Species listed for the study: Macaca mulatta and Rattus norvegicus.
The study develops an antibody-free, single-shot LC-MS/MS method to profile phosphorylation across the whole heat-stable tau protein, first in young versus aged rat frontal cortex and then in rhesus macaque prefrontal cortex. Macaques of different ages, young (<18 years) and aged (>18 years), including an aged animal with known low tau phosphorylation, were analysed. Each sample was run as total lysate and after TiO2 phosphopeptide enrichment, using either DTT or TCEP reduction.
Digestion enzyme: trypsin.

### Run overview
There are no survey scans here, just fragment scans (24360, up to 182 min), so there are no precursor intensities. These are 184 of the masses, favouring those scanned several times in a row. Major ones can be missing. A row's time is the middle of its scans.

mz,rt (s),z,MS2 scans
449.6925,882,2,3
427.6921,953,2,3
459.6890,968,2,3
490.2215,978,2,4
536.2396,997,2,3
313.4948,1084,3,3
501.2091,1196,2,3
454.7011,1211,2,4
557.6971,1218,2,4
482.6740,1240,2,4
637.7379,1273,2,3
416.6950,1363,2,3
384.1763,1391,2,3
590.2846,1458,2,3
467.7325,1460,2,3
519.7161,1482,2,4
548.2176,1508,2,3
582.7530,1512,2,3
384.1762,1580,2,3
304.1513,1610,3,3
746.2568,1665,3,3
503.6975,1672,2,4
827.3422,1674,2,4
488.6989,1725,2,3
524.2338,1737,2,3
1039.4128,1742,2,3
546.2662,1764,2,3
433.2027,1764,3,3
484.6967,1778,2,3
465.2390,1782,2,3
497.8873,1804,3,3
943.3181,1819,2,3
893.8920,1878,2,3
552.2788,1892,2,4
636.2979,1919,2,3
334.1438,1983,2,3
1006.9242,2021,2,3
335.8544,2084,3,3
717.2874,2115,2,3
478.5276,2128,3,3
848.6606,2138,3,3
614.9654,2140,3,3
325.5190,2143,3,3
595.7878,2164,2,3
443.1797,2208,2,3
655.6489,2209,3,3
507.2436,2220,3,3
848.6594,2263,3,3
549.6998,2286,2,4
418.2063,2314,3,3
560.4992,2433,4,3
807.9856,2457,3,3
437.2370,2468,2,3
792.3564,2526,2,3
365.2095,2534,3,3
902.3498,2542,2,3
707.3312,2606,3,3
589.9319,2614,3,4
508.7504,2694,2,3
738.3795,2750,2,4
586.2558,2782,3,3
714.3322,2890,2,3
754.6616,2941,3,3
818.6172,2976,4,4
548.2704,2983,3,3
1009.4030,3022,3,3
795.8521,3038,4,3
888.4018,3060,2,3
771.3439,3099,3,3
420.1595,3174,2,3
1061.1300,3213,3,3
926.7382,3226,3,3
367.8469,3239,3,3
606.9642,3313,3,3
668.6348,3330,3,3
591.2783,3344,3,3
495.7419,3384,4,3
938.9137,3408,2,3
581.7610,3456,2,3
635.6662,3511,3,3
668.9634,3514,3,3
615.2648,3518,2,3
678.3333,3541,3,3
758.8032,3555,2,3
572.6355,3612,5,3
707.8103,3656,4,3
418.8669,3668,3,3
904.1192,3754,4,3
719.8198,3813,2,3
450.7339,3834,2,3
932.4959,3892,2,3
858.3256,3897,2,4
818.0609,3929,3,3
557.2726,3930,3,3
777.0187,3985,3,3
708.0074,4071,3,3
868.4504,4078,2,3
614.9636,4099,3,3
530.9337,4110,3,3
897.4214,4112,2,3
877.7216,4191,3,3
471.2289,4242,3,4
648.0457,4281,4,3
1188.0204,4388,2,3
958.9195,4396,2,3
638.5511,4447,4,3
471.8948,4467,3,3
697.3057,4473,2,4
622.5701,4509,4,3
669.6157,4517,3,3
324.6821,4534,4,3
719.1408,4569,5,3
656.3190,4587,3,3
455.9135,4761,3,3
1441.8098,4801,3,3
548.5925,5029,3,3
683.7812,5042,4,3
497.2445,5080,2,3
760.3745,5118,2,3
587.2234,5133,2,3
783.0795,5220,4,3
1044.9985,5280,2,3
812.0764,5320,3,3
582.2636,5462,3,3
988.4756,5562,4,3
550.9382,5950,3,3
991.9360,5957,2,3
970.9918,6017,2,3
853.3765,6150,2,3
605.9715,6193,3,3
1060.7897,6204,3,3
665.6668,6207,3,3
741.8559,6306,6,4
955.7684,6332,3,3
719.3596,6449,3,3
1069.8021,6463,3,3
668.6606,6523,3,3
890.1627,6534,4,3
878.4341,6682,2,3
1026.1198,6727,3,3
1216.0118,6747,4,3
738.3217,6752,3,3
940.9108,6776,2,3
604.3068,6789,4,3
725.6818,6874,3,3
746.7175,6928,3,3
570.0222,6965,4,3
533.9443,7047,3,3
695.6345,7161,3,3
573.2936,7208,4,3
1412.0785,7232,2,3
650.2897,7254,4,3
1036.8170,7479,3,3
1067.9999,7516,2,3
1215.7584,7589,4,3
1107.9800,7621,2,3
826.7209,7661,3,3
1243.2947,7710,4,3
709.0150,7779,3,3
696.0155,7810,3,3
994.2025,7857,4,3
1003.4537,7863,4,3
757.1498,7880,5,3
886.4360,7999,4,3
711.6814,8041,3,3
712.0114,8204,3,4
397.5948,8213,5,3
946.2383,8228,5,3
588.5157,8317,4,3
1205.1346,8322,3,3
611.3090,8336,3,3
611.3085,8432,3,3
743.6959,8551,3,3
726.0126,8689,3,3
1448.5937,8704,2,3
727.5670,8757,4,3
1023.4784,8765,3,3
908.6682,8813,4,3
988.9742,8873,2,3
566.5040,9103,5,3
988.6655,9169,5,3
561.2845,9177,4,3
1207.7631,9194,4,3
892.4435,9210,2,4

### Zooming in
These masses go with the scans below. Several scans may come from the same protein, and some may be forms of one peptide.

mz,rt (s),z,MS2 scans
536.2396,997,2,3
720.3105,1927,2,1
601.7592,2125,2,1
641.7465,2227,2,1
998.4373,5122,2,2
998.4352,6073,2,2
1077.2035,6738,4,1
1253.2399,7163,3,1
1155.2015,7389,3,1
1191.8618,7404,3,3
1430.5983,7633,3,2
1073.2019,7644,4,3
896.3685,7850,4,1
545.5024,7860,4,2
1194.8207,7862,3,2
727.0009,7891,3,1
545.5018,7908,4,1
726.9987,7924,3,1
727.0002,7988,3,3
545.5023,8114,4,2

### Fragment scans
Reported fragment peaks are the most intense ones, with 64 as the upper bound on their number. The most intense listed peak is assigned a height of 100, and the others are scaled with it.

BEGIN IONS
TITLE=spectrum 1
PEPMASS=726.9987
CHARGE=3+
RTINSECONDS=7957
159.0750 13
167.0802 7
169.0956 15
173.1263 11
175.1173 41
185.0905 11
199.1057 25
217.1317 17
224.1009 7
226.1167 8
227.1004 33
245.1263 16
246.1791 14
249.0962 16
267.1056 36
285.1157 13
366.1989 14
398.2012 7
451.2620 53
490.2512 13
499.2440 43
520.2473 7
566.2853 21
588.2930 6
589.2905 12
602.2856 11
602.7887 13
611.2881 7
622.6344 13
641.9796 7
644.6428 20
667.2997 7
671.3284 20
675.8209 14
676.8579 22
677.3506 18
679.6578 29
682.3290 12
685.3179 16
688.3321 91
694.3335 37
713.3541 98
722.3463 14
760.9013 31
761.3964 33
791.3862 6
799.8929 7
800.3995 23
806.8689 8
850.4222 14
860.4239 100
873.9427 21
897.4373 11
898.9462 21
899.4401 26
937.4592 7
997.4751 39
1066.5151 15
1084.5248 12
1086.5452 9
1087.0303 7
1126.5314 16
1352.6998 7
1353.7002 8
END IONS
Likeliest peptide: GGTS(+79.97)PTKESKEHFFDLYR
Confidence: highly likely, 85%
Next best: GGT(+79.97)SPTKESKEHFFDLYR (less likely, 10%)
The peaks do not settle the modification site.
Source protein: Ankyrin 2 (ANK2, F7H4E8)
Annotation, assuming the first: 159.0750 is internal GT | 175.1173 is y1 | 199.1057 is internal PT | 249.0962 is internal EH-H2O | 267.1056 is internal EH | 285.1157 is b4-H3PO4 | 451.2620 is y3 | 499.2440 is y7^2 | 566.2853 is y4 | 611.2881 is b12-H3PO4^2 | 671.3284 is y10^2 | 694.3335 is parent-H3PO4^3 | 713.3541 is y5 | 791.3862 is y12-NH3^2 | 799.8929 is y12^2 | 850.4222 is y13^2 | 860.4239 is y6 | 898.9462 is y14^2 | 899.4401 is y14^2 isotope | 997.4751 is y7 | 1084.5248 is b11-H3PO4 | 1126.5314 is y8

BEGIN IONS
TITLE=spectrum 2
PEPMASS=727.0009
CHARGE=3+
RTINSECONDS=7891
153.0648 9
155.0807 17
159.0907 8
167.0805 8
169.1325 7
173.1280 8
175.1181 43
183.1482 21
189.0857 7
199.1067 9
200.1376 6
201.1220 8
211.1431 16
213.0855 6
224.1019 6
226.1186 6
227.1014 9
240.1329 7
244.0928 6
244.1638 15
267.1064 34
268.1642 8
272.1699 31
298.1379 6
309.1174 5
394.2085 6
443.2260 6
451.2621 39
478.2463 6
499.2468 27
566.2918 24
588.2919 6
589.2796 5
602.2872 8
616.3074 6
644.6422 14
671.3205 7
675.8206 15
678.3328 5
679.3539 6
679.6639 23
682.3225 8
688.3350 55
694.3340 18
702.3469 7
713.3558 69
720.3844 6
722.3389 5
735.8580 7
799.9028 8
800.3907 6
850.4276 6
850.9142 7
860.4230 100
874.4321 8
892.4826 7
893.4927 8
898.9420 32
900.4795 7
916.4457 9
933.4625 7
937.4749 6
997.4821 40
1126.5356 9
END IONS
Same precursor as scan 1. Shared peaks include that scan's y6, y7, y7^2, y8, y10^2, y12^2, y13^2 and y14^2.
Likeliest peptide: GGTS(+79.97)PTKESKEHFFDLYR
Confidence: highly likely, 95%
Source protein: Ankyrin 2 (ANK2, F7H4E8)
Annotation: 175.1181 is y1 | 199.1067 is internal PT | 267.1064 is internal EH | 451.2621 is y3 | 478.2463 is b10-H3PO4^2 | 499.2468 is y7^2 | 566.2918 is y4 | 671.3205 is y10^2 | 694.3340 is parent-H3PO4^3 | 713.3558 is y5 | 735.8580 is y11^2 | 799.9028 is y12^2 | 850.4276 is y13^2 | 860.4230 is y6 | 898.9420 is y14^2 | 933.4625 is y15-H3PO4^2 | 997.4821 is y7 | 1126.5356 is y8

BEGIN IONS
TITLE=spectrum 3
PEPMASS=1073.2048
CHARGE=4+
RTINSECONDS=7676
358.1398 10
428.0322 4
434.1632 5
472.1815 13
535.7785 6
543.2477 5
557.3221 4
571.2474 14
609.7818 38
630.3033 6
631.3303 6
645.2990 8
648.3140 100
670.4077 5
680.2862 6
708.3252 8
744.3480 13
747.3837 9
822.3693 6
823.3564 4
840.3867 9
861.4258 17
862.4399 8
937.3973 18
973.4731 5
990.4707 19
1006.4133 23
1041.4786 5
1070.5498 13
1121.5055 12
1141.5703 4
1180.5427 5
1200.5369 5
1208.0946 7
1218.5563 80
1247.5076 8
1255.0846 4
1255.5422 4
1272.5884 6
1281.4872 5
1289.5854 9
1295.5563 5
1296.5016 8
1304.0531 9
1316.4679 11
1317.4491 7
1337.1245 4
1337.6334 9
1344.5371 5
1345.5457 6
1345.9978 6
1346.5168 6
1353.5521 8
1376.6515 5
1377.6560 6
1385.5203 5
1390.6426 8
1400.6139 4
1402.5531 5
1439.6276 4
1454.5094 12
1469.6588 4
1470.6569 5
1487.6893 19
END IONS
Likeliest peptide: SVYSDRGGDS(+79.97)PDSS(+79.97)PEEQKS(+79.97)VIEIPTAPMENVPSTESK
Confidence: about even, 50%
Next best: SVYSDRGGDS(+79.97)PDS(+79.97)S(+79.97)PEEQKSVIEIPTAPMENVPSTESK (less likely, 30%); SVYSDRGGDS(+79.97)PDS(+79.97)SPEEQKS(+79.97)VIEIPTAPMENVPSTESK (less likely, 10%)
The peaks do not settle the modification site.
Source protein: Ankyrin 2 (ANK2, F7H4E8)
Annotation, assuming the first: 358.1398 is internal PME | 472.1815 is internal PMEN | 571.2474 is internal PMENV | 609.7818 is y11^2 | 630.3033 is y6-H2O | 645.2990 is y12^2 | 648.3140 is y6 | 708.3252 is b6 | 744.3480 is y14^2 | 747.3837 is y7 | 822.3693 is b8 | 861.4258 is y8 | 937.3973 is b9 | 990.4707 is y9 | 1006.4133 is b10-H3PO4 | 1121.5055 is y10 | 1200.5369 is y11-H2O | 1218.5563 is y11 | 1289.5854 is y12 | 1296.5016 is b23-H3PO4^2 | 1316.4679 is b12 | 1390.6426 is y13 | 1470.6569 is y14-NH3 | 1487.6893 is y14

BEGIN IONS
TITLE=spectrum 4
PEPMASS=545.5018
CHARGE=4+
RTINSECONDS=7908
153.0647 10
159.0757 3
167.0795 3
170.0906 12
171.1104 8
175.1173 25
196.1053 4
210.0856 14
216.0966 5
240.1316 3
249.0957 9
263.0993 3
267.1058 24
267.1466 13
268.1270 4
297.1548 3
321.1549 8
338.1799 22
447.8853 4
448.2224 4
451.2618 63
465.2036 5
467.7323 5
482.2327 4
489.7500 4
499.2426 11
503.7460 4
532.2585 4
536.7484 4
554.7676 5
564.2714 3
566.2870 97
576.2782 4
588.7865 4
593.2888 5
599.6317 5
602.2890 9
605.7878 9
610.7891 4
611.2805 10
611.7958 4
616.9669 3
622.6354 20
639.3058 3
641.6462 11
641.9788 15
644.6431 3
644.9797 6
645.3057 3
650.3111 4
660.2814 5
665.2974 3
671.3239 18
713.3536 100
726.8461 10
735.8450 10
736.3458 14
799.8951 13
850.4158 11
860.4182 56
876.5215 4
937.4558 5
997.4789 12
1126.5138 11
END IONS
The same neutral mass as scan 2, in a different charge state and at about the same time. Shared peaks include scan 2's y6, y7, y7^2, y8, y10^2, y11^2, y12^2 and y13^2.
Likeliest peptide: GGTS(+79.97)PTKESKEHFFDLYR
Confidence: highly likely, 95%
Source protein: Ankyrin 2 (ANK2, F7H4E8)
Annotation: 159.0757 is internal GT | 175.1173 is y1 | 216.0966 is b3 | 249.0957 is internal EH-H2O | 263.0993 is internal FD | 267.1058 is internal EH | 321.1549 is y2-NH3 | 338.1799 is y2 | 447.8853 is y10^3 | 448.2224 is y10^3 isotope | 451.2618 is y3 | 482.2327 is internal SKEH | 499.2426 is y7^2 | 566.2870 is y4 | 599.6317 is y14^3 | 660.2814 is b12^2 | 671.3239 is y10^2 | 713.3536 is y5 | 726.8461 is y11-H2O^2 | 735.8450 is y11^2 | 736.3458 is y11^2 isotope | 799.8951 is y12^2 | 850.4158 is y13^2 | 860.4182 is y6 | 997.4789 is y7 | 1126.5138 is y8

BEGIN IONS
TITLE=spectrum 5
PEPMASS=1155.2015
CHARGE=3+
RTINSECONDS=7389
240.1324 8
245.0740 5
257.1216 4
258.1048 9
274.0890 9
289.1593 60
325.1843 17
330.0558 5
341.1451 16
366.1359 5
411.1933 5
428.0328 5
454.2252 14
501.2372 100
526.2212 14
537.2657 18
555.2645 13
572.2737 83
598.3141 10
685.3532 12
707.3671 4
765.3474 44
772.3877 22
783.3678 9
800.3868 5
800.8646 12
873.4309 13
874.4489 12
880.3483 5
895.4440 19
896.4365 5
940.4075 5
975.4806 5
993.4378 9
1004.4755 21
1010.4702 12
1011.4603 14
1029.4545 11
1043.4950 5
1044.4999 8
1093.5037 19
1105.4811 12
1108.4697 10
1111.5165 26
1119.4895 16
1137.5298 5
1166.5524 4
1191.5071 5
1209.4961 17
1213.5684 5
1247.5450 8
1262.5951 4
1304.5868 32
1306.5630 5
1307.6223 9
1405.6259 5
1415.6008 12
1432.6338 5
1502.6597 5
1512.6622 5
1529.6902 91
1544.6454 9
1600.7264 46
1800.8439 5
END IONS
Likeliest peptide: VEQQLS(+79.97)DLDTPVQETVAPQGQDMTSIAPDNR as its M+1 isotope
Confidence: highly likely, 95%
Source protein: Ankyrin 2 (ANK2, F7H4E8)
Annotation: 257.1216 is internal QQ | 258.1048 is internal EQ | 289.1593 is y2 | 325.1843 is internal PVQ | 411.1933 is internal PQGQ | 454.2252 is internal PVQE | 501.2372 is y4 | 526.2212 is internal PQGQD | 572.2737 is y5 | 598.3141 is b5 | 685.3532 is y6 | 765.3474 is y14^2 | 772.3877 is y7 | 800.8646 is y15^2 | 873.4309 is y8 | 880.3483 is b7 | 895.4440 is b8-H3PO4 | 1004.4755 is y9 | 1010.4702 is b9-H3PO4 | 1111.5165 is b10-H3PO4 | 1119.4895 is y10 | 1209.4961 is b10 | 1247.5450 is y11 | 1304.5868 is y12 | 1306.5630 is b11 | 1307.6223 is b12-H3PO4 | 1405.6259 is b12 | 1415.6008 is y13-NH3 | 1432.6338 is y13 | 1512.6622 is y14-NH3 | 1529.6902 is y14 | 1600.7264 is y15 | 1800.8439 is y17

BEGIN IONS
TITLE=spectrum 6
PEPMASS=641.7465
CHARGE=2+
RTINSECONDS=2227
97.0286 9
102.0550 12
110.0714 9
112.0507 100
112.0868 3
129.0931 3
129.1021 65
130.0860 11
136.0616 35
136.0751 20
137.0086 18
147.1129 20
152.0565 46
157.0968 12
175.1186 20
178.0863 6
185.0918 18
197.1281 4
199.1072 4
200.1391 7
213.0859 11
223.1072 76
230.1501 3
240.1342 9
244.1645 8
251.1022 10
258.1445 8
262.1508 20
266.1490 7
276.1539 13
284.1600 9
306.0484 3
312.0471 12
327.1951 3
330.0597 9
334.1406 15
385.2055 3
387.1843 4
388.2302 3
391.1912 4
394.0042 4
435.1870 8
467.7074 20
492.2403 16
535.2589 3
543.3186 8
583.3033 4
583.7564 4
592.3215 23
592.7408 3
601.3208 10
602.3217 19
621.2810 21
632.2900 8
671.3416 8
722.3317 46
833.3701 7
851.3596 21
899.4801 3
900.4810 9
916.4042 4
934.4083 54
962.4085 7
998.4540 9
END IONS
Likeliest peptide: SYT(+79.97)ETETESR
Confidence: almost certain, 99%
Source protein: Ankyrin 2 (ANK2, F7H4E8)
Annotation: 102.0550 is immonium E | 112.0868 is immonium R-NH3 | 136.0751 is immonium Y | 175.1186 is y1 | 223.1072 is a2 | 251.1022 is b2 | 262.1508 is y2 | 334.1406 is b3-H3PO4 | 391.1912 is y3 | 467.7074 is y8-H3PO4^2 | 492.2403 is y4 | 621.2810 is y5 | 722.3317 is y6 | 833.3701 is y7-H2O | 934.4083 is y8-H3PO4

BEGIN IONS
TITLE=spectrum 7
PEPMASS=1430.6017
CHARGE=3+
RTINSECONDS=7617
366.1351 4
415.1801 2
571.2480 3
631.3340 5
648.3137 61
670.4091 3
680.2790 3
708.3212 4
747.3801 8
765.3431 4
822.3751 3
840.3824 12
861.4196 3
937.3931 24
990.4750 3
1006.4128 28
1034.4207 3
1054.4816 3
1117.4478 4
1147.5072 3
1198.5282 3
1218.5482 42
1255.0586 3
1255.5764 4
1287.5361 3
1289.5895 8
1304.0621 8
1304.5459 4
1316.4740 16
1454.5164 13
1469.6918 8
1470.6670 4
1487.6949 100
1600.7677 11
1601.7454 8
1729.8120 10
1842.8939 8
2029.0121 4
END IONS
Likeliest peptide: SVYSDRGGDS(+79.97)PDS(+79.97)S(+79.97)PEEQKSVIEIPTAPMENVPSTESK
Confidence: about even, 50%
Next best: SVYSDRGGDS(+79.97)PDSS(+79.97)PEEQKS(+79.97)VIEIPTAPMENVPSTESK (less likely, 30%); SVYSDRGGDS(+79.97)PDS(+79.97)SPEEQKS(+79.97)VIEIPTAPMENVPSTESK (less likely, 5%)
The peaks do not settle the modification site.
Source protein: Ankyrin 2 (ANK2, F7H4E8)
Annotation, assuming the first: 415.1801 is internal PSTE | 571.2480 is internal PMENV | 648.3137 is y6 | 708.3212 is b6 | 747.3801 is y7 | 765.3431 is b7 | 822.3751 is b8 | 861.4196 is y8 | 937.3931 is b9 | 990.4750 is y9 | 1006.4128 is b10-H3PO4 | 1218.5482 is y11 | 1289.5895 is y12 | 1316.4740 is b12 | 1469.6918 is y14-H2O | 1470.6670 is y14-NH3 | 1487.6949 is y14 | 1600.7677 is y15 | 1729.8120 is y16 | 1842.8939 is y17 | 2029.0121 is y19

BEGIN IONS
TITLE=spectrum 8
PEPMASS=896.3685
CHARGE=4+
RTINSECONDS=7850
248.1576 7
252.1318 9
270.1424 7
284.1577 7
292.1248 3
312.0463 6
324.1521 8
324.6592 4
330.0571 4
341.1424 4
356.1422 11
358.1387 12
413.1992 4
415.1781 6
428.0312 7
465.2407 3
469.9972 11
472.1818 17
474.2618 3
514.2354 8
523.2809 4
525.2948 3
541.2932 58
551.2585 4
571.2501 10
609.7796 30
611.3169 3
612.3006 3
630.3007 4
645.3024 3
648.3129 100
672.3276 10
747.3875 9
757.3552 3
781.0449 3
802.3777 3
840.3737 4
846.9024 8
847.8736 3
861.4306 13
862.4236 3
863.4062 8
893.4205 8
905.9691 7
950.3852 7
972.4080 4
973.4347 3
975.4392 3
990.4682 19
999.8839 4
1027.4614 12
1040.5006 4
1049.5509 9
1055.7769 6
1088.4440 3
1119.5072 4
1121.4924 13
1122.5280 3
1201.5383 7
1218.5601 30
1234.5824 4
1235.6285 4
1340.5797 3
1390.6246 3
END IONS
Likeliest peptide: GGDS(+79.97)PDSS(+79.97)PEEQKS(+79.97)VIEIPTAPMENVPSTESK
Confidence: less likely, 35%
Next best: GGDS(+79.97)PDS(+79.97)S(+79.97)PEEQKSVIEIPTAPMENVPSTESK (less likely, 20%); GGDS(+79.97)PDS(+79.97)SPEEQKS(+79.97)VIEIPTAPMENVPSTESK (less likely, 10%); GGDSPDS(+79.97)S(+79.97)PEEQKS(+79.97)VIEIPTAPMENVPSTESK (less likely, 5%)
The peaks do not settle the modification site.
Source protein: Ankyrin 2 (ANK2, F7H4E8), if the peptide is right
Annotation, assuming the first: 252.1318 is internal PTA-H2O | 270.1424 is internal PTA | 284.1577 is internal VPS | 324.6592 is y6^2 | 356.1422 is internal PEE | 358.1387 is internal PME | 415.1781 is internal PSTE | 472.1818 is internal PMEN | 551.2585 is y5 | 571.2501 is internal PMENV | 609.7796 is y11^2 | 630.3007 is y6-H2O | 645.3024 is y12^2 | 648.3129 is y6 | 747.3875 is y7 | 861.4306 is y8 | 973.4347 is y9-NH3 | 990.4682 is y9 | 1121.4924 is y10 | 1201.5383 is y11-NH3 | 1218.5601 is y11 | 1390.6246 is y13

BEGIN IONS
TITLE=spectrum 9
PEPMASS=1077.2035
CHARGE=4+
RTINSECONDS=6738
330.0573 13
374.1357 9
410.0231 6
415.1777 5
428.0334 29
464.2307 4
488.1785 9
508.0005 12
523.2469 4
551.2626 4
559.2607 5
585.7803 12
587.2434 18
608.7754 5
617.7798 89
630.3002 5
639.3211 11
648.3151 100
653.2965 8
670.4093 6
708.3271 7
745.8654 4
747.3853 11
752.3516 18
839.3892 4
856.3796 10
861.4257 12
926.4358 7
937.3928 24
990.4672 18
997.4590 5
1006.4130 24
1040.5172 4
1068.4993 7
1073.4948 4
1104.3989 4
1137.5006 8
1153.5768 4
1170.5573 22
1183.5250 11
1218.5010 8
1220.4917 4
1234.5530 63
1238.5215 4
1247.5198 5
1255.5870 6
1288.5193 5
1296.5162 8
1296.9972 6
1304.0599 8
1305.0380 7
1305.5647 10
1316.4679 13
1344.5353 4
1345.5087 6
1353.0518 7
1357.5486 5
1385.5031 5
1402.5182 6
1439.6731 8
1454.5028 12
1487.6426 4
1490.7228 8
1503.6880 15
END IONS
Likeliest peptide: SVYSDRGGDS(+79.97)PDSS(+79.97)PEEQKS(+79.97)VIEIPTAPM(+15.99)ENVPSTESK
Confidence: about even, 50%
Next best: SVYSDRGGDS(+79.97)PDS(+79.97)S(+79.97)PEEQKSVIEIPTAPM(+15.99)ENVPSTESK (less likely, 25%); SVYSDRGGDS(+79.97)PDS(+79.97)SPEEQKS(+79.97)VIEIPTAPM(+15.99)ENVPSTESK (less likely, 10%)
The peaks do not settle the modification site.
Source protein: Ankyrin 2 (ANK2, F7H4E8)
Annotation, assuming the first: 374.1357 is internal PM(+15.99)E | 415.1777 is internal PSTE | 464.2307 is y4 | 488.1785 is internal PM(+15.99)EN | 551.2626 is y5 | 585.7803 is y11-CH4SO^2 | 587.2434 is internal PM(+15.99)ENV | 608.7754 is y11-H2O^2 | 617.7798 is y11^2 | 630.3002 is y6-H2O | 648.3151 is y6 | 653.2965 is y12^2 | 708.3271 is b6 | 747.3853 is y7 | 752.3516 is y14^2 | 861.4257 is y8 | 937.3928 is b9 | 990.4672 is y9 | 1006.4130 is b10-H3PO4 | 1104.3989 is b10 | 1137.5006 is y10 | 1170.5573 is y11-CH4SO | 1218.5010 is b12-H3PO4 | 1234.5530 is y11 | 1255.5870 is y22^2 | 1316.4679 is b12 | 1353.0518 is b24-H3PO4^2 | 1503.6880 is y14

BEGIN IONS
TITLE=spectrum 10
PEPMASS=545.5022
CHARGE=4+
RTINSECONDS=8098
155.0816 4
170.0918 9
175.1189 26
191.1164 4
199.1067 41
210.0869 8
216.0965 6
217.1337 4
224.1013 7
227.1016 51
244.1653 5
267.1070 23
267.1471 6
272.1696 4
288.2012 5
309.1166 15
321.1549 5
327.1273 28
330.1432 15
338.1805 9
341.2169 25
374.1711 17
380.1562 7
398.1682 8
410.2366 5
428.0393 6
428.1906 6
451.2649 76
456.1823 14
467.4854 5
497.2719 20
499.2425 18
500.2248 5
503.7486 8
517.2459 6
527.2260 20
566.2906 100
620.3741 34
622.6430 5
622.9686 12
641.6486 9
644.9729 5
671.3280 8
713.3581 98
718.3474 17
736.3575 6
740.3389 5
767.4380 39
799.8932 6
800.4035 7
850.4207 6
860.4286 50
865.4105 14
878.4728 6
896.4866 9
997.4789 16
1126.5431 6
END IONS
Same neutral mass as scan 2, in a different charge state, but 3 min later. Shared peaks include scan 2's y5, y6, y7, y7^2, y8, y10^2, y12^2 and y13^2.
Likeliest peptide: GGTS(+79.97)PTKESKEHFFDLYR
Confidence: highly likely, 95%
Source protein: Ankyrin 2 (ANK2, F7H4E8)
Annotation: 175.1189 is y1 | 199.1067 is internal PT | 216.0965 is b3 | 267.1070 is internal EH | 321.1549 is y2-NH3 | 338.1805 is y2 | 451.2649 is y3 | 499.2425 is y7^2 | 527.2260 is b10^2 | 566.2906 is y4 | 671.3280 is y10^2 | 713.3581 is y5 | 740.3389 is b8-H3PO4 | 799.8932 is y12^2 | 850.4207 is y13^2 | 860.4286 is y6 | 997.4789 is y7 | 1126.5431 is y8

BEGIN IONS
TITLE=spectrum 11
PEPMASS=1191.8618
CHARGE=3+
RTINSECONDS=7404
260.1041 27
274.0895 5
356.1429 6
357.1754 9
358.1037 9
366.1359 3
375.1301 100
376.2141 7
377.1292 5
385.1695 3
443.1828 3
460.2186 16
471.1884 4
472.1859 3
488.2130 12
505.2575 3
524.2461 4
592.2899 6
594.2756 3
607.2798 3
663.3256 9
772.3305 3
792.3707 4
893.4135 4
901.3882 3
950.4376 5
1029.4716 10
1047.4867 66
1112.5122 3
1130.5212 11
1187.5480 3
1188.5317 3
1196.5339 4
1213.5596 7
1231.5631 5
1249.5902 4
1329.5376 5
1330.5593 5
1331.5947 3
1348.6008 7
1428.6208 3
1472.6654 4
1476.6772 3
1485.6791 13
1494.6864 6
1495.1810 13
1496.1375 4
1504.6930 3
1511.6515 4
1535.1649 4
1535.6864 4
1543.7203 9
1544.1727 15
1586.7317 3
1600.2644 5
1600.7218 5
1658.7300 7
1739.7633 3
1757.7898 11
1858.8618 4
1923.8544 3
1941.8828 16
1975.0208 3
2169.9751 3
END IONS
Likeliest peptide: MQDLPEESSLEYRQEYFVTT(+79.97)PGTEASETQK
Confidence: highly likely, 90%
Next best: MQDLPEESSLEYRQEYFVT(+79.97)TPGTEASETQK (less likely, 5%)
The peaks do not settle the modification site.
Source protein: Ankyrin 2 (ANK2, F7H4E8)
Annotation, assuming the first: 260.1041 is b2 | 356.1429 is internal PEE | 357.1754 is internal QDL | 358.1037 is b3-NH3 | 375.1301 is b3 | 376.2141 is y3 | 385.1695 is internal PGTE | 460.2186 is a4 | 471.1884 is b4-NH3 | 488.2130 is b4 | 505.2575 is y4 | 524.2461 is y10^2 | 592.2899 is y5 | 663.3256 is y6 | 792.3707 is y7 | 893.4135 is y8 | 950.4376 is y9 | 1029.4716 is y10-H2O | 1047.4867 is y10 | 1130.5212 is y11-H3PO4 | 1231.5631 is y12-H3PO4 | 1329.5376 is y12 | 1428.6208 is y13 | 1494.6864 is y26-H3PO4^2 | 1495.1810 is y26-H3PO4^2 isotope

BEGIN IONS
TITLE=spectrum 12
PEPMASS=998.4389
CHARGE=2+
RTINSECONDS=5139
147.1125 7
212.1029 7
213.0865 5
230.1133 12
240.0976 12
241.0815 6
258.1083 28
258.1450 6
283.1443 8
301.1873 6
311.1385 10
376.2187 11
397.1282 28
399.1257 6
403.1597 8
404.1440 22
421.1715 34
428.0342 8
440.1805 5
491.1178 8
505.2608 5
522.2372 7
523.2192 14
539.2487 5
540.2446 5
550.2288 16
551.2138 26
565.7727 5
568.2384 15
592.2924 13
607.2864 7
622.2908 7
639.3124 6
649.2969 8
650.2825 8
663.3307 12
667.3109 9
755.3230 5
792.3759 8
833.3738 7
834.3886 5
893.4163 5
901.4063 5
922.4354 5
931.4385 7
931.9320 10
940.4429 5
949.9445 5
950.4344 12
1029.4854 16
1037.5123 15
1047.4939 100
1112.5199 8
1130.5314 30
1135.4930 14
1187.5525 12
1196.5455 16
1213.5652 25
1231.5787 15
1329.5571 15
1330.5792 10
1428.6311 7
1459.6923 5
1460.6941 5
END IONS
Against scan 11, this peptide measures about 1577.70 Da lighter. The peaks in common include that scan's y5, y6, y7, y8, y9, y10, y12 and y13.
Likeliest peptide: QEYFVTT(+79.97)PGTEASETQK
Confidence: highly likely, 90%
Source protein: Ankyrin 2 (ANK2, F7H4E8)
Annotation: 147.1125 is y1 | 230.1133 is a2 | 240.0976 is b2-H2O | 241.0815 is b2-NH3 | 258.1083 is b2 | 258.1450 is y2-NH3 | 283.1443 is internal YF-CO | 311.1385 is internal YF | 376.2187 is y3 | 403.1597 is b3-H2O | 404.1440 is b3-NH3 | 421.1715 is b3 | 440.1805 is internal EYF | 505.2608 is y4 | 539.2487 is internal EYFV | 540.2446 is a4 | 550.2288 is b4-H2O | 551.2138 is b4-NH3 | 565.7727 is y11-H3PO4^2 | 568.2384 is b4 | 592.2924 is y5 | 639.3124 is a5 | 649.2969 is b5-H2O | 650.2825 is b5-NH3 | 663.3307 is y6 | 667.3109 is b5 | 792.3759 is y7 | 893.4163 is y8 | 950.4344 is y9 | 1029.4854 is y10-H2O | 1047.4939 is y10 | 1130.5314 is y11-H3PO4 | 1231.5787 is y12-H3PO4 | 1329.5571 is y12 | 1428.6311 is y13

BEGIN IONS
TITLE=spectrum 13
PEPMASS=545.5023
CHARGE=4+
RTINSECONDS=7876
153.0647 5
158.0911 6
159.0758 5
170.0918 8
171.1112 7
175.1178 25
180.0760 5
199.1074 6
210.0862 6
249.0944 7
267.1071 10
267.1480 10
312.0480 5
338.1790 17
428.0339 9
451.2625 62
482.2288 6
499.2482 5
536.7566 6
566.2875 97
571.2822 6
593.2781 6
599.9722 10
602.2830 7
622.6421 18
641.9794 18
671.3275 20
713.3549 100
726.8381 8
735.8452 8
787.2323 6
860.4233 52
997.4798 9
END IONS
The same precursor as scan 10, but 4 min earlier. Shared peaks include that scan's y2, y3, y4, y5, y6, y7, y7^2 and y10^2.
Likeliest peptide: GGTS(+79.97)PTKESKEHFFDLYR
Confidence: more likely than not, 80%
Next best: GGT(+79.97)SPTKESKEHFFDLYR (less likely, 10%); GGTSPT(+79.97)KESKEHFFDLYR (less likely, 5%)
The peaks do not settle the modification site.
Source protein: Ankyrin 2 (ANK2, F7H4E8)
Annotation, assuming the first: 158.0911 is y1-NH3 | 159.0758 is internal GT | 171.1112 is internal PT-CO | 175.1178 is y1 | 199.1074 is internal PT | 249.0944 is internal EH-H2O | 267.1071 is internal EH | 338.1790 is y2 | 451.2625 is y3 | 482.2288 is internal SKEH | 499.2482 is y7^2 | 566.2875 is y4 | 671.3275 is y10^2 | 713.3549 is y5 | 726.8381 is y11-H2O^2 | 735.8452 is y11^2 | 860.4233 is y6 | 997.4798 is y7

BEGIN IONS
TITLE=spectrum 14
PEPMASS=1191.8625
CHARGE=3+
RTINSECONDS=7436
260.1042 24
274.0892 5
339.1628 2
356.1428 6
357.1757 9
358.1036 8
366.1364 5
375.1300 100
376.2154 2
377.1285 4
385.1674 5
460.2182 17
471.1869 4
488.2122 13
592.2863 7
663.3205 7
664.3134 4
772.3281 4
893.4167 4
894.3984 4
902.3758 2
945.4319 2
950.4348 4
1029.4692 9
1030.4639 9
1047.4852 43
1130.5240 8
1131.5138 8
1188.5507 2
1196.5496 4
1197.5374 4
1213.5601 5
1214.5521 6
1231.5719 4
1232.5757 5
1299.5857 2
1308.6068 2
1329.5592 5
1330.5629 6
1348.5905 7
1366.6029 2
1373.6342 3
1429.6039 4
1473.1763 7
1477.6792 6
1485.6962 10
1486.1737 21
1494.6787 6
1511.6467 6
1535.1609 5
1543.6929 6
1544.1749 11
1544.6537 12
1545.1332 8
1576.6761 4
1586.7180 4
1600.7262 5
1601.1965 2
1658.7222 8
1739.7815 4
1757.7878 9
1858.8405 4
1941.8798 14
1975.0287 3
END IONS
The same precursor as scan 11. Recurring here: scan 11's b4, y3, y5, y6, y8, y9, y10 and y12.
Likeliest peptide: MQDLPEESSLEYRQEYFVTT(+79.97)PGTEASETQK
Confidence: more likely than not, 80%
Next best: MQDLPEESSLEYRQEYFVT(+79.97)TPGTEASETQK (less likely, 5%)
The peaks do not settle the modification site.
Source protein: Ankyrin 2 (ANK2, F7H4E8)
Annotation, assuming the first: 260.1042 is b2 | 356.1428 is internal PEE | 357.1757 is internal QDL | 358.1036 is b3-NH3 | 375.1300 is b3 | 376.2154 is y3 | 385.1674 is internal PGTE | 460.2182 is a4 | 471.1869 is b4-NH3 | 488.2122 is b4 | 592.2863 is y5 | 663.3205 is y6 | 893.4167 is y8 | 950.4348 is y9 | 1029.4692 is y10-H2O | 1030.4639 is y10-NH3 | 1047.4852 is y10 | 1130.5240 is y11-H3PO4 | 1231.5719 is y12-H3PO4 | 1232.5757 is y12-H3PO4 isotope | 1329.5592 is y12 | 1330.5629 is y12 isotope | 1477.6792 is y14-H3PO4 | 1486.1737 is b26-H3PO4^2 | 1494.6787 is y26-H3PO4^2 | 1535.1609 is b26^2 | 1543.6929 is y26^2 | 1601.1965 is b28-H3PO4^2

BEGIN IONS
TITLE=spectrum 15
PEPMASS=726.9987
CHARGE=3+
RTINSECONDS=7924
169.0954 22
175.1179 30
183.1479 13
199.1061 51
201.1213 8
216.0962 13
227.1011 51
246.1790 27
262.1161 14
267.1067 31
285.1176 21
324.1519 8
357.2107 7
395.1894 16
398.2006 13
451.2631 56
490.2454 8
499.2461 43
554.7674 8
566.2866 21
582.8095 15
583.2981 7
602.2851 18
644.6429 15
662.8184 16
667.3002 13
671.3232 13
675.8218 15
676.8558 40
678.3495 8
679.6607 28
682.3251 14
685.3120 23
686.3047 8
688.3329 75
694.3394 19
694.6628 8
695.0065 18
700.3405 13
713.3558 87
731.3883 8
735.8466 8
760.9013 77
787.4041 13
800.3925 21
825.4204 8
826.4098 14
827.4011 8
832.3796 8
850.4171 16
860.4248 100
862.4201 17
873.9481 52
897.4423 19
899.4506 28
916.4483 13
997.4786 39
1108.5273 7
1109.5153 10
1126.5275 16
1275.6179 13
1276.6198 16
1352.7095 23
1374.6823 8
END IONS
The same precursor as scan 1. The peaks in common include that scan's y4, y5, y6, y7, y7^2, y8, y10^2 and y13^2.
Likeliest peptide: GGTS(+79.97)PTKESKEHFFDLYR
Confidence: highly likely, 95%
Source protein: Ankyrin 2 (ANK2, F7H4E8)
Annotation: 175.1179 is y1 | 216.0962 is b3 | 285.1176 is b4-H3PO4 | 451.2631 is y3 | 490.2454 is y7-H2O^2 | 499.2461 is y7^2 | 554.7674 is y8-H2O^2 | 566.2866 is y4 | 662.8184 is y10-NH3^2 | 671.3232 is y10^2 | 694.3394 is parent-H3PO4^3 | 713.3558 is y5 | 735.8466 is y11^2 | 850.4171 is y13^2 | 860.4248 is y6 | 997.4786 is y7 | 1108.5273 is y8-H2O | 1126.5275 is y8

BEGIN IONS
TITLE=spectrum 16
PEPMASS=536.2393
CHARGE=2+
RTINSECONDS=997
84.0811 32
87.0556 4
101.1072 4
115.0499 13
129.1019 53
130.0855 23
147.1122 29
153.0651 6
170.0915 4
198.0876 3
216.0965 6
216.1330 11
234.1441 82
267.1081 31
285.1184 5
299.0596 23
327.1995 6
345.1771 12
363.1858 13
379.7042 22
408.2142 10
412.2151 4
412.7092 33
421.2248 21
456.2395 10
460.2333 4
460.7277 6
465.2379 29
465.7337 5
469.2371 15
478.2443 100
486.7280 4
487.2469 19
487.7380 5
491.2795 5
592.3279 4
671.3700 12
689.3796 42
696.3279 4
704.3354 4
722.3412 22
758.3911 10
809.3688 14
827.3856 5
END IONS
Likeliest peptide: GGTS(+79.97)PTKESK
Confidence: almost certain, 99%
Source protein: Ankyrin 2 (ANK2, F7H4E8)
Annotation: 84.0811 is immonium K-NH3 | 87.0556 is a2 | 101.1072 is immonium K | 115.0499 is b2 | 129.1019 is y1-H2O | 130.0855 is y1-NH3 | 147.1122 is y1 | 198.0876 is b3-H2O | 216.0965 is b3 | 216.1330 is y2-H2O | 234.1441 is y2 | 285.1184 is b4-H3PO4 | 327.1995 is internal PTK | 345.1771 is y3-H2O | 363.1858 is y3 | 379.7042 is y7-H3PO4^2 | 487.2469 is parent-H3PO4^2 | 491.2795 is y4 | 592.3279 is y5 | 671.3700 is y6-H2O | 689.3796 is y6 | 827.3856 is b9-H3PO4

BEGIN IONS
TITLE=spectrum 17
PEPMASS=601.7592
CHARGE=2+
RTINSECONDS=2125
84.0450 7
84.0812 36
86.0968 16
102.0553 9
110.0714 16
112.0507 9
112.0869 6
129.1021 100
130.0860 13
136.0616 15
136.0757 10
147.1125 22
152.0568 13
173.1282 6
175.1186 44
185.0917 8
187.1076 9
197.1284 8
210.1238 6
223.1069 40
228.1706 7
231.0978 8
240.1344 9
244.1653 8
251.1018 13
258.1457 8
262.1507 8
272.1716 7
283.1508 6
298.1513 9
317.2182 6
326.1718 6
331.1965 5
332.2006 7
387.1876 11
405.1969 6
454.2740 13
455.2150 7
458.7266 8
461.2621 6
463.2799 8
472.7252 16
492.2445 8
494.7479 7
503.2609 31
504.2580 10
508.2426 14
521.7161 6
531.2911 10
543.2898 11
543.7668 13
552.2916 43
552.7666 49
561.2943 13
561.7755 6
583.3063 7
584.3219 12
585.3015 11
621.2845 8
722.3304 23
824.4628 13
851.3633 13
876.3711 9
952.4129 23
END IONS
Against scan 6, the neutral mass is about 79.97 Da lighter. The peaks in common include that scan's b2, y1, y2, y4, y5 and y6.
Likeliest peptide: SYTETETESR
Confidence: highly likely, 90%
Source protein: Ankyrin 2 (ANK2, F7H4E8)
Annotation: 84.0450 is immonium E-H2O | 102.0553 is immonium E | 112.0869 is immonium R-NH3 | 136.0757 is immonium Y | 175.1186 is y1 | 223.1069 is a2 | 251.1018 is b2 | 262.1507 is y2 | 492.2445 is y4 | 621.2845 is y5 | 722.3304 is y6 | 851.3633 is y7 | 952.4129 is y8

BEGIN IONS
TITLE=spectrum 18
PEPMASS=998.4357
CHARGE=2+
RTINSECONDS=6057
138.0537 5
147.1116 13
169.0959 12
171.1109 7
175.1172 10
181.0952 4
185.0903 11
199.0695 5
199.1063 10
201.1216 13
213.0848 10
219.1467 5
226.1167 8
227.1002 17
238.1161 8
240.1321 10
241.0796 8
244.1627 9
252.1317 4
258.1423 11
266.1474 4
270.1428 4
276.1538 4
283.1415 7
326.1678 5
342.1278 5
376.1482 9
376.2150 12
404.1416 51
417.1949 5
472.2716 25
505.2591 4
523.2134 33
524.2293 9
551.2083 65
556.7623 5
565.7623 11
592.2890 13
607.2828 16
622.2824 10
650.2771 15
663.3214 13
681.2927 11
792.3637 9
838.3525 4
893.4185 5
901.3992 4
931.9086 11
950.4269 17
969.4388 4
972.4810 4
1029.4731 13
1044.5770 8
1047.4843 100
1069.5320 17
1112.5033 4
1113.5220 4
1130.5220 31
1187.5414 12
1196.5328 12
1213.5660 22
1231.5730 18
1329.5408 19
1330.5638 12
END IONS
Same precursor as scan 12, but 15 min later. Shared peaks include scan 12's y4, y5, y6, y7, y8, y9, y10 and y12.
Likeliest peptide: QEYFVTT(+79.97)PGTEASETQK
Confidence: almost certain, 98%
Source protein: Ankyrin 2 (ANK2, F7H4E8)
Annotation: 147.1116 is y1 | 201.1216 is internal VT | 241.0796 is b2-NH3 | 258.1423 is y2-NH3 | 376.2150 is y3 | 404.1416 is b3-NH3 | 505.2591 is y4 | 551.2083 is b4-NH3 | 565.7623 is y11-H3PO4^2 | 592.2890 is y5 | 650.2771 is b5-NH3 | 663.3214 is y6 | 792.3637 is y7 | 893.4185 is y8 | 950.4269 is y9 | 1029.4731 is y10-H2O | 1047.4843 is y10 | 1130.5220 is y11-H3PO4 | 1231.5730 is y12-H3PO4 | 1329.5408 is y12

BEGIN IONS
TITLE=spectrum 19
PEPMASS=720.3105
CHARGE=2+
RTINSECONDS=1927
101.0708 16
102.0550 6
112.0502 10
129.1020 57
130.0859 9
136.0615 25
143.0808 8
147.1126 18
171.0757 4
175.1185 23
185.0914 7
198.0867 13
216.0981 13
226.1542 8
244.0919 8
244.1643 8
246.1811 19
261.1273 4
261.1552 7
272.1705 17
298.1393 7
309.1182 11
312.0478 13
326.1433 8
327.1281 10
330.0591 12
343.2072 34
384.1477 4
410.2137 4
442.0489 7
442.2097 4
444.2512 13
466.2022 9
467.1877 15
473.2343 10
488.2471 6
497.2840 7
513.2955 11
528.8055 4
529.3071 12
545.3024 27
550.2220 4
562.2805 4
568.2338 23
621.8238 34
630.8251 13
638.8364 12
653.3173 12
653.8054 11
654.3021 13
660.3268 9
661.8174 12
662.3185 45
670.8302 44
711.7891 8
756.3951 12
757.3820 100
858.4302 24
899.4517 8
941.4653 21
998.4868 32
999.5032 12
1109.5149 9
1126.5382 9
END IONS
Likeliest peptide: QSQGT(+79.97)TPDTTPAR
Confidence: almost certain, 98%
Source protein: Ankyrin 2 (ANK2, F7H4E8)
Annotation: 101.0708 is a1 | 175.1185 is y1 | 198.0867 is b2-H2O | 216.0981 is b2 | 326.1433 is b3-H2O | 327.1281 is b3-NH3 | 343.2072 is y3 | 384.1477 is b4-NH3 | 444.2512 is y4 | 545.3024 is y5 | 660.3268 is y6 | 711.7891 is parent-NH3^2 | 757.3820 is y7 | 858.4302 is y8 | 941.4653 is y9-H3PO4 | 998.4868 is y10-H3PO4 | 1126.5382 is y11-H3PO4

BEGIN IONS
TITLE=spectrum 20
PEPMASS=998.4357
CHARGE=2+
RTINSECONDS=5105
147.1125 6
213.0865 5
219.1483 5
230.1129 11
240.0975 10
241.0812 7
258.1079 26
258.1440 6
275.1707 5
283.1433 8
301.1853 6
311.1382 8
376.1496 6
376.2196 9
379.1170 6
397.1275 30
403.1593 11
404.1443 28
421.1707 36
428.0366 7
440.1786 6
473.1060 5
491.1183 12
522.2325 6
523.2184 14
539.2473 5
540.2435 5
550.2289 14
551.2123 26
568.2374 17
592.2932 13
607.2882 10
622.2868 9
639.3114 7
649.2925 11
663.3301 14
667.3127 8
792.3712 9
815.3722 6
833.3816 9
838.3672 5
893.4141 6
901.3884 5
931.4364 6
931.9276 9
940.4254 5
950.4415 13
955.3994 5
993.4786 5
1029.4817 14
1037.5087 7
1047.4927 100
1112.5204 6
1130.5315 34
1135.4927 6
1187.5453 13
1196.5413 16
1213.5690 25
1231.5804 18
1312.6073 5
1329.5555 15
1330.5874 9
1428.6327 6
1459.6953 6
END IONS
Same precursor as scan 18, but 16 min earlier. Recurring here: that scan's y3, y5, y6, y7, y8, y9, y10 and y12.
Likeliest peptide: QEYFVTT(+79.97)PGTEASETQK
Confidence: highly likely, 95%
Source protein: Ankyrin 2 (ANK2, F7H4E8)
Annotation: 147.1125 is y1 | 230.1129 is a2 | 240.0975 is b2-H2O | 241.0812 is b2-NH3 | 258.1079 is b2 | 258.1440 is y2-NH3 | 275.1707 is y2 | 283.1433 is internal YF-CO | 311.1382 is internal YF | 376.2196 is y3 | 403.1593 is b3-H2O | 404.1443 is b3-NH3 | 421.1707 is b3 | 440.1786 is internal EYF | 539.2473 is internal EYFV | 540.2435 is a4 | 550.2289 is b4-H2O | 551.2123 is b4-NH3 | 568.2374 is b4 | 592.2932 is y5 | 639.3114 is a5 | 649.2925 is b5-H2O | 663.3301 is y6 | 667.3127 is b5 | 792.3712 is y7 | 893.4141 is y8 | 950.4415 is y9 | 1029.4817 is y10-H2O | 1047.4927 is y10 | 1130.5315 is y11-H3PO4 | 1231.5804 is y12-H3PO4 | 1329.5555 is y12 | 1428.6327 is y13

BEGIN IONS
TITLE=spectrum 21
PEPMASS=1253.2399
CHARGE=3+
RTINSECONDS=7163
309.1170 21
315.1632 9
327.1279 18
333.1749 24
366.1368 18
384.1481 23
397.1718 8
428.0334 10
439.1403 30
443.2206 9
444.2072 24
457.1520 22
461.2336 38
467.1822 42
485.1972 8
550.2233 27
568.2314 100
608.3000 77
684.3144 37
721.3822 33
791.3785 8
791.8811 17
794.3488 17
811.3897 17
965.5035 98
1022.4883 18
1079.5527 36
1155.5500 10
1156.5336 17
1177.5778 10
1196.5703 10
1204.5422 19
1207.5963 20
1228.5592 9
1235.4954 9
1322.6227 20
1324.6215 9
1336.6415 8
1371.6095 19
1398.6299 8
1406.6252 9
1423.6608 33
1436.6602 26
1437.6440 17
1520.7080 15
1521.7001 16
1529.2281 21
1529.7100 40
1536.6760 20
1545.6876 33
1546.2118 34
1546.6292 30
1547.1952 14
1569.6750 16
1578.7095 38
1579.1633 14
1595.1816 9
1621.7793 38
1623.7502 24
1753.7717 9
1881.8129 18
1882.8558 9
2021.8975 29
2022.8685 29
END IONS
Likeliest peptide: QSQGTTPDTT(+79.97)PARTPTEEGTPTSEQNPFLFQEGK
Confidence: less likely, 35%
Next best: QSQGTTPDTTPARTPTEEGT(+79.97)PTSEQNPFLFQEGK (less likely, 15%); QSQGTTPDTTPART(+79.97)PTEEGTPTSEQNPFLFQEGK (less likely, 15%); QSQGTT(+79.97)PDTTPARTPTEEGTPTSEQNPFLFQEGK (less likely, 10%)
The peaks do not settle the modification site.
Source protein: Ankyrin 2 (ANK2, F7H4E8), if the peptide is right
Annotation, assuming the first: 315.1632 is y3-H2O | 327.1279 is b3-NH3 | 333.1749 is y3 | 384.1481 is b4-NH3 | 443.2206 is y4-H2O | 444.2072 is y4-NH3 | 461.2336 is y4 | 485.1972 is b5-NH3 | 608.3000 is y5 | 721.3822 is y6 | 811.3897 is y14^2 | 965.5035 is y8 | 1079.5527 is y9 | 1207.5963 is y10 | 1322.6227 is y24-NH3^2 | 1336.6415 is y11 | 1423.6608 is y12 | 1521.7001 is b15-H3PO4 | 1529.2281 is y28-H3PO4^2 | 1569.6750 is y28-NH3^2 | 1621.7793 is y14

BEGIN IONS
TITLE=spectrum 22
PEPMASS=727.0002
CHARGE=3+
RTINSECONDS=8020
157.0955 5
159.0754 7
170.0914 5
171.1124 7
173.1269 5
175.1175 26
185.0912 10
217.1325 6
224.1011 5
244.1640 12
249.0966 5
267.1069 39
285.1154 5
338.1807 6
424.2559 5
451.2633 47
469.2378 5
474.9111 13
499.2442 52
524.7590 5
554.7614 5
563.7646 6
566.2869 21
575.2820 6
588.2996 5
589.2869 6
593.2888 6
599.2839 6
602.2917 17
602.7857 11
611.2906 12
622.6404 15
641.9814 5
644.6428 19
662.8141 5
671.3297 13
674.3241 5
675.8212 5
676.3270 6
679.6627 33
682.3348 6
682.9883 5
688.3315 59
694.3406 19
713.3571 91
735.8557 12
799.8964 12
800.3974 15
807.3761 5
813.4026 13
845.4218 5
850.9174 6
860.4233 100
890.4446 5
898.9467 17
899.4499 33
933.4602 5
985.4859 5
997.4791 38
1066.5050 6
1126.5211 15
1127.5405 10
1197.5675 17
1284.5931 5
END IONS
The same neutral mass as scan 4, at another charge, but 2 min later. Shared peaks include that scan's y5, y6, y7, y7^2, y8, y10^2, y11^2 and y12^2.
Likeliest peptide: GGTS(+79.97)PTKESKEHFFDLYR
Confidence: almost certain, 98%
Source protein: Ankyrin 2 (ANK2, F7H4E8)
Annotation: 159.0754 is internal GT | 175.1175 is y1 | 249.0966 is internal EH-H2O | 267.1069 is internal EH | 285.1154 is b4-H3PO4 | 338.1807 is y2 | 451.2633 is y3 | 499.2442 is y7^2 | 554.7614 is y8-H2O^2 | 563.7646 is y8^2 | 566.2869 is y4 | 611.2906 is b12-H3PO4^2 | 662.8141 is y10-NH3^2 | 671.3297 is y10^2 | 694.3406 is parent-H3PO4^3 | 713.3571 is y5 | 735.8557 is y11^2 | 799.8964 is y12^2 | 800.3974 is y12^2 isotope | 860.4233 is y6 | 898.9467 is y14^2 | 899.4499 is y14^2 isotope | 933.4602 is y15-H3PO4^2 | 997.4791 is y7 | 1126.5211 is y8

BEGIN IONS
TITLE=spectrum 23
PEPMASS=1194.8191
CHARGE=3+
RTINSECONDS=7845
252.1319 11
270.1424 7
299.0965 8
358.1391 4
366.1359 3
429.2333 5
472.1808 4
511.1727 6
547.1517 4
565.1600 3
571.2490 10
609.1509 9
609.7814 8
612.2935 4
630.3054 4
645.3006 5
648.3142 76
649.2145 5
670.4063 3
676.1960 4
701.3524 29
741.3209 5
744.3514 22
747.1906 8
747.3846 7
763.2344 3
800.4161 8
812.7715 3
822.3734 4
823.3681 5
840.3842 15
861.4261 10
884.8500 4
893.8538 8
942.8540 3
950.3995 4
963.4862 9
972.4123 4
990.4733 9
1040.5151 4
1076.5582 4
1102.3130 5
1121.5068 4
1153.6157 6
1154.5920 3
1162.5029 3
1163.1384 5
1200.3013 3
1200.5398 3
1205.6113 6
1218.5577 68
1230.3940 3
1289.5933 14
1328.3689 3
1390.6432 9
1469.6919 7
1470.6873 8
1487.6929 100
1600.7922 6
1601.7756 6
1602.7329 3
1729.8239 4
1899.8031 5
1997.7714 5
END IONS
Likeliest peptide: GGDS(+79.97)PDS(+79.97)S(+79.97)PEEQKSVIEIPTAPMENVPSTESK
Confidence: about even, 60%
Next best: GGDS(+79.97)PDSS(+79.97)PEEQKS(+79.97)VIEIPTAPMENVPSTESK (less likely, 20%)
The peaks do not settle the modification site.
Source protein: Ankyrin 2 (ANK2, F7H4E8), if the peptide is right
Annotation, assuming the first: 252.1319 is internal PTA-H2O | 270.1424 is internal PTA | 299.0965 is b4-H3PO4 | 358.1391 is internal PME | 429.2333 is internal SVIE | 472.1808 is internal PMEN | 511.1727 is b6-H3PO4 | 571.2490 is internal PMENV | 609.1509 is b6 | 609.7814 is y11^2 | 612.2935 is internal PEEQK | 630.3054 is y6-H2O | 645.3006 is y12^2 | 648.3142 is y6 | 744.3514 is y14^2 | 747.3846 is y7 | 861.4261 is y8 | 990.4733 is y9 | 1121.5068 is y10 | 1200.3013 is b11-H3PO4 | 1200.5398 is y11-H2O | 1218.5577 is y11 | 1289.5933 is y12 | 1328.3689 is b12-H3PO4 | 1390.6432 is y13 | 1469.6919 is y14-H2O | 1470.6873 is y14-H2O isotope | 1487.6929 is y14 | 1600.7922 is y15 | 1729.8239 is y16 | 1997.7714 is b18-H3PO4

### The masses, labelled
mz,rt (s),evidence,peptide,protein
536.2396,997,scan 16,GGTS(+79.97)PTKESK,ANK2
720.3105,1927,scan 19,QSQGT(+79.97)TPDTTPAR,ANK2
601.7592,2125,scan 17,SYTETETESR,ANK2
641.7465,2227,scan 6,SYT(+79.97)ETETESR,ANK2
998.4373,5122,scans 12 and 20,QEYFVTT(+79.97)PGTEASETQK,ANK2
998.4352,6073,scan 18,QEYFVTT(+79.97)PGTEASETQK,ANK2
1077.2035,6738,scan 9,SVYSDRGGDS(+79.97)PDSS(+79.97)PEEQKS(+79.97)VIEIPTAPM(+15.99)ENVPSTESK (site uncertain),ANK2
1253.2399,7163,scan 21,QSQGTTPDTT(+79.97)PARTPTEEGTPTSEQNPFLFQEGK (only a guess),"ANK2, if the peptide is right"
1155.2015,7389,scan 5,VEQQLS(+79.97)DLDTPVQETVAPQGQDMTSIAPDNR as its M+1 isotope,ANK2
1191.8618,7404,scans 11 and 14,MQDLPEESSLEYRQEYFVTT(+79.97)PGTEASETQK (site uncertain),ANK2
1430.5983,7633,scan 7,SVYSDRGGDS(+79.97)PDS(+79.97)S(+79.97)PEEQKSVIEIPTAPMENVPSTESK (site uncertain),ANK2
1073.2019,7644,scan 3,SVYSDRGGDS(+79.97)PDSS(+79.97)PEEQKS(+79.97)VIEIPTAPMENVPSTESK (site uncertain),ANK2
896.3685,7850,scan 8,GGDS(+79.97)PDSS(+79.97)PEEQKS(+79.97)VIEIPTAPMENVPSTESK (only a guess),"ANK2, if the peptide is right"
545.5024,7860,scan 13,GGTS(+79.97)PTKESKEHFFDLYR (site uncertain),ANK2
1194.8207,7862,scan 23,GGDS(+79.97)PDS(+79.97)S(+79.97)PEEQKSVIEIPTAPMENVPSTESK (uncertain),"ANK2, if the peptide is right"
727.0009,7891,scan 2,GGTS(+79.97)PTKESKEHFFDLYR,ANK2
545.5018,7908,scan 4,GGTS(+79.97)PTKESKEHFFDLYR,ANK2
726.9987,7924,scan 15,GGTS(+79.97)PTKESKEHFFDLYR,ANK2
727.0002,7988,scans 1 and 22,GGTS(+79.97)PTKESKEHFFDLYR,ANK2
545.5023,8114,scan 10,GGTS(+79.97)PTKESKEHFFDLYR,ANK2

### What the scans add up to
- Scans 1, 2, 3, 4, 5, 6, 7, 9, 10, 11, 12, 13, 14, 15, 16, 17, 18, 19, 20 and 22: 8 peptides of Ankyrin 2 (ANK2, F7H4E8). These scans cover residues 3070-3082, 3260-3297, 3353-3383, 3405-3414, 3451-3468 and 3753-3782 of its 4045 residues. Scans 8, 21 and 23 may belong here too.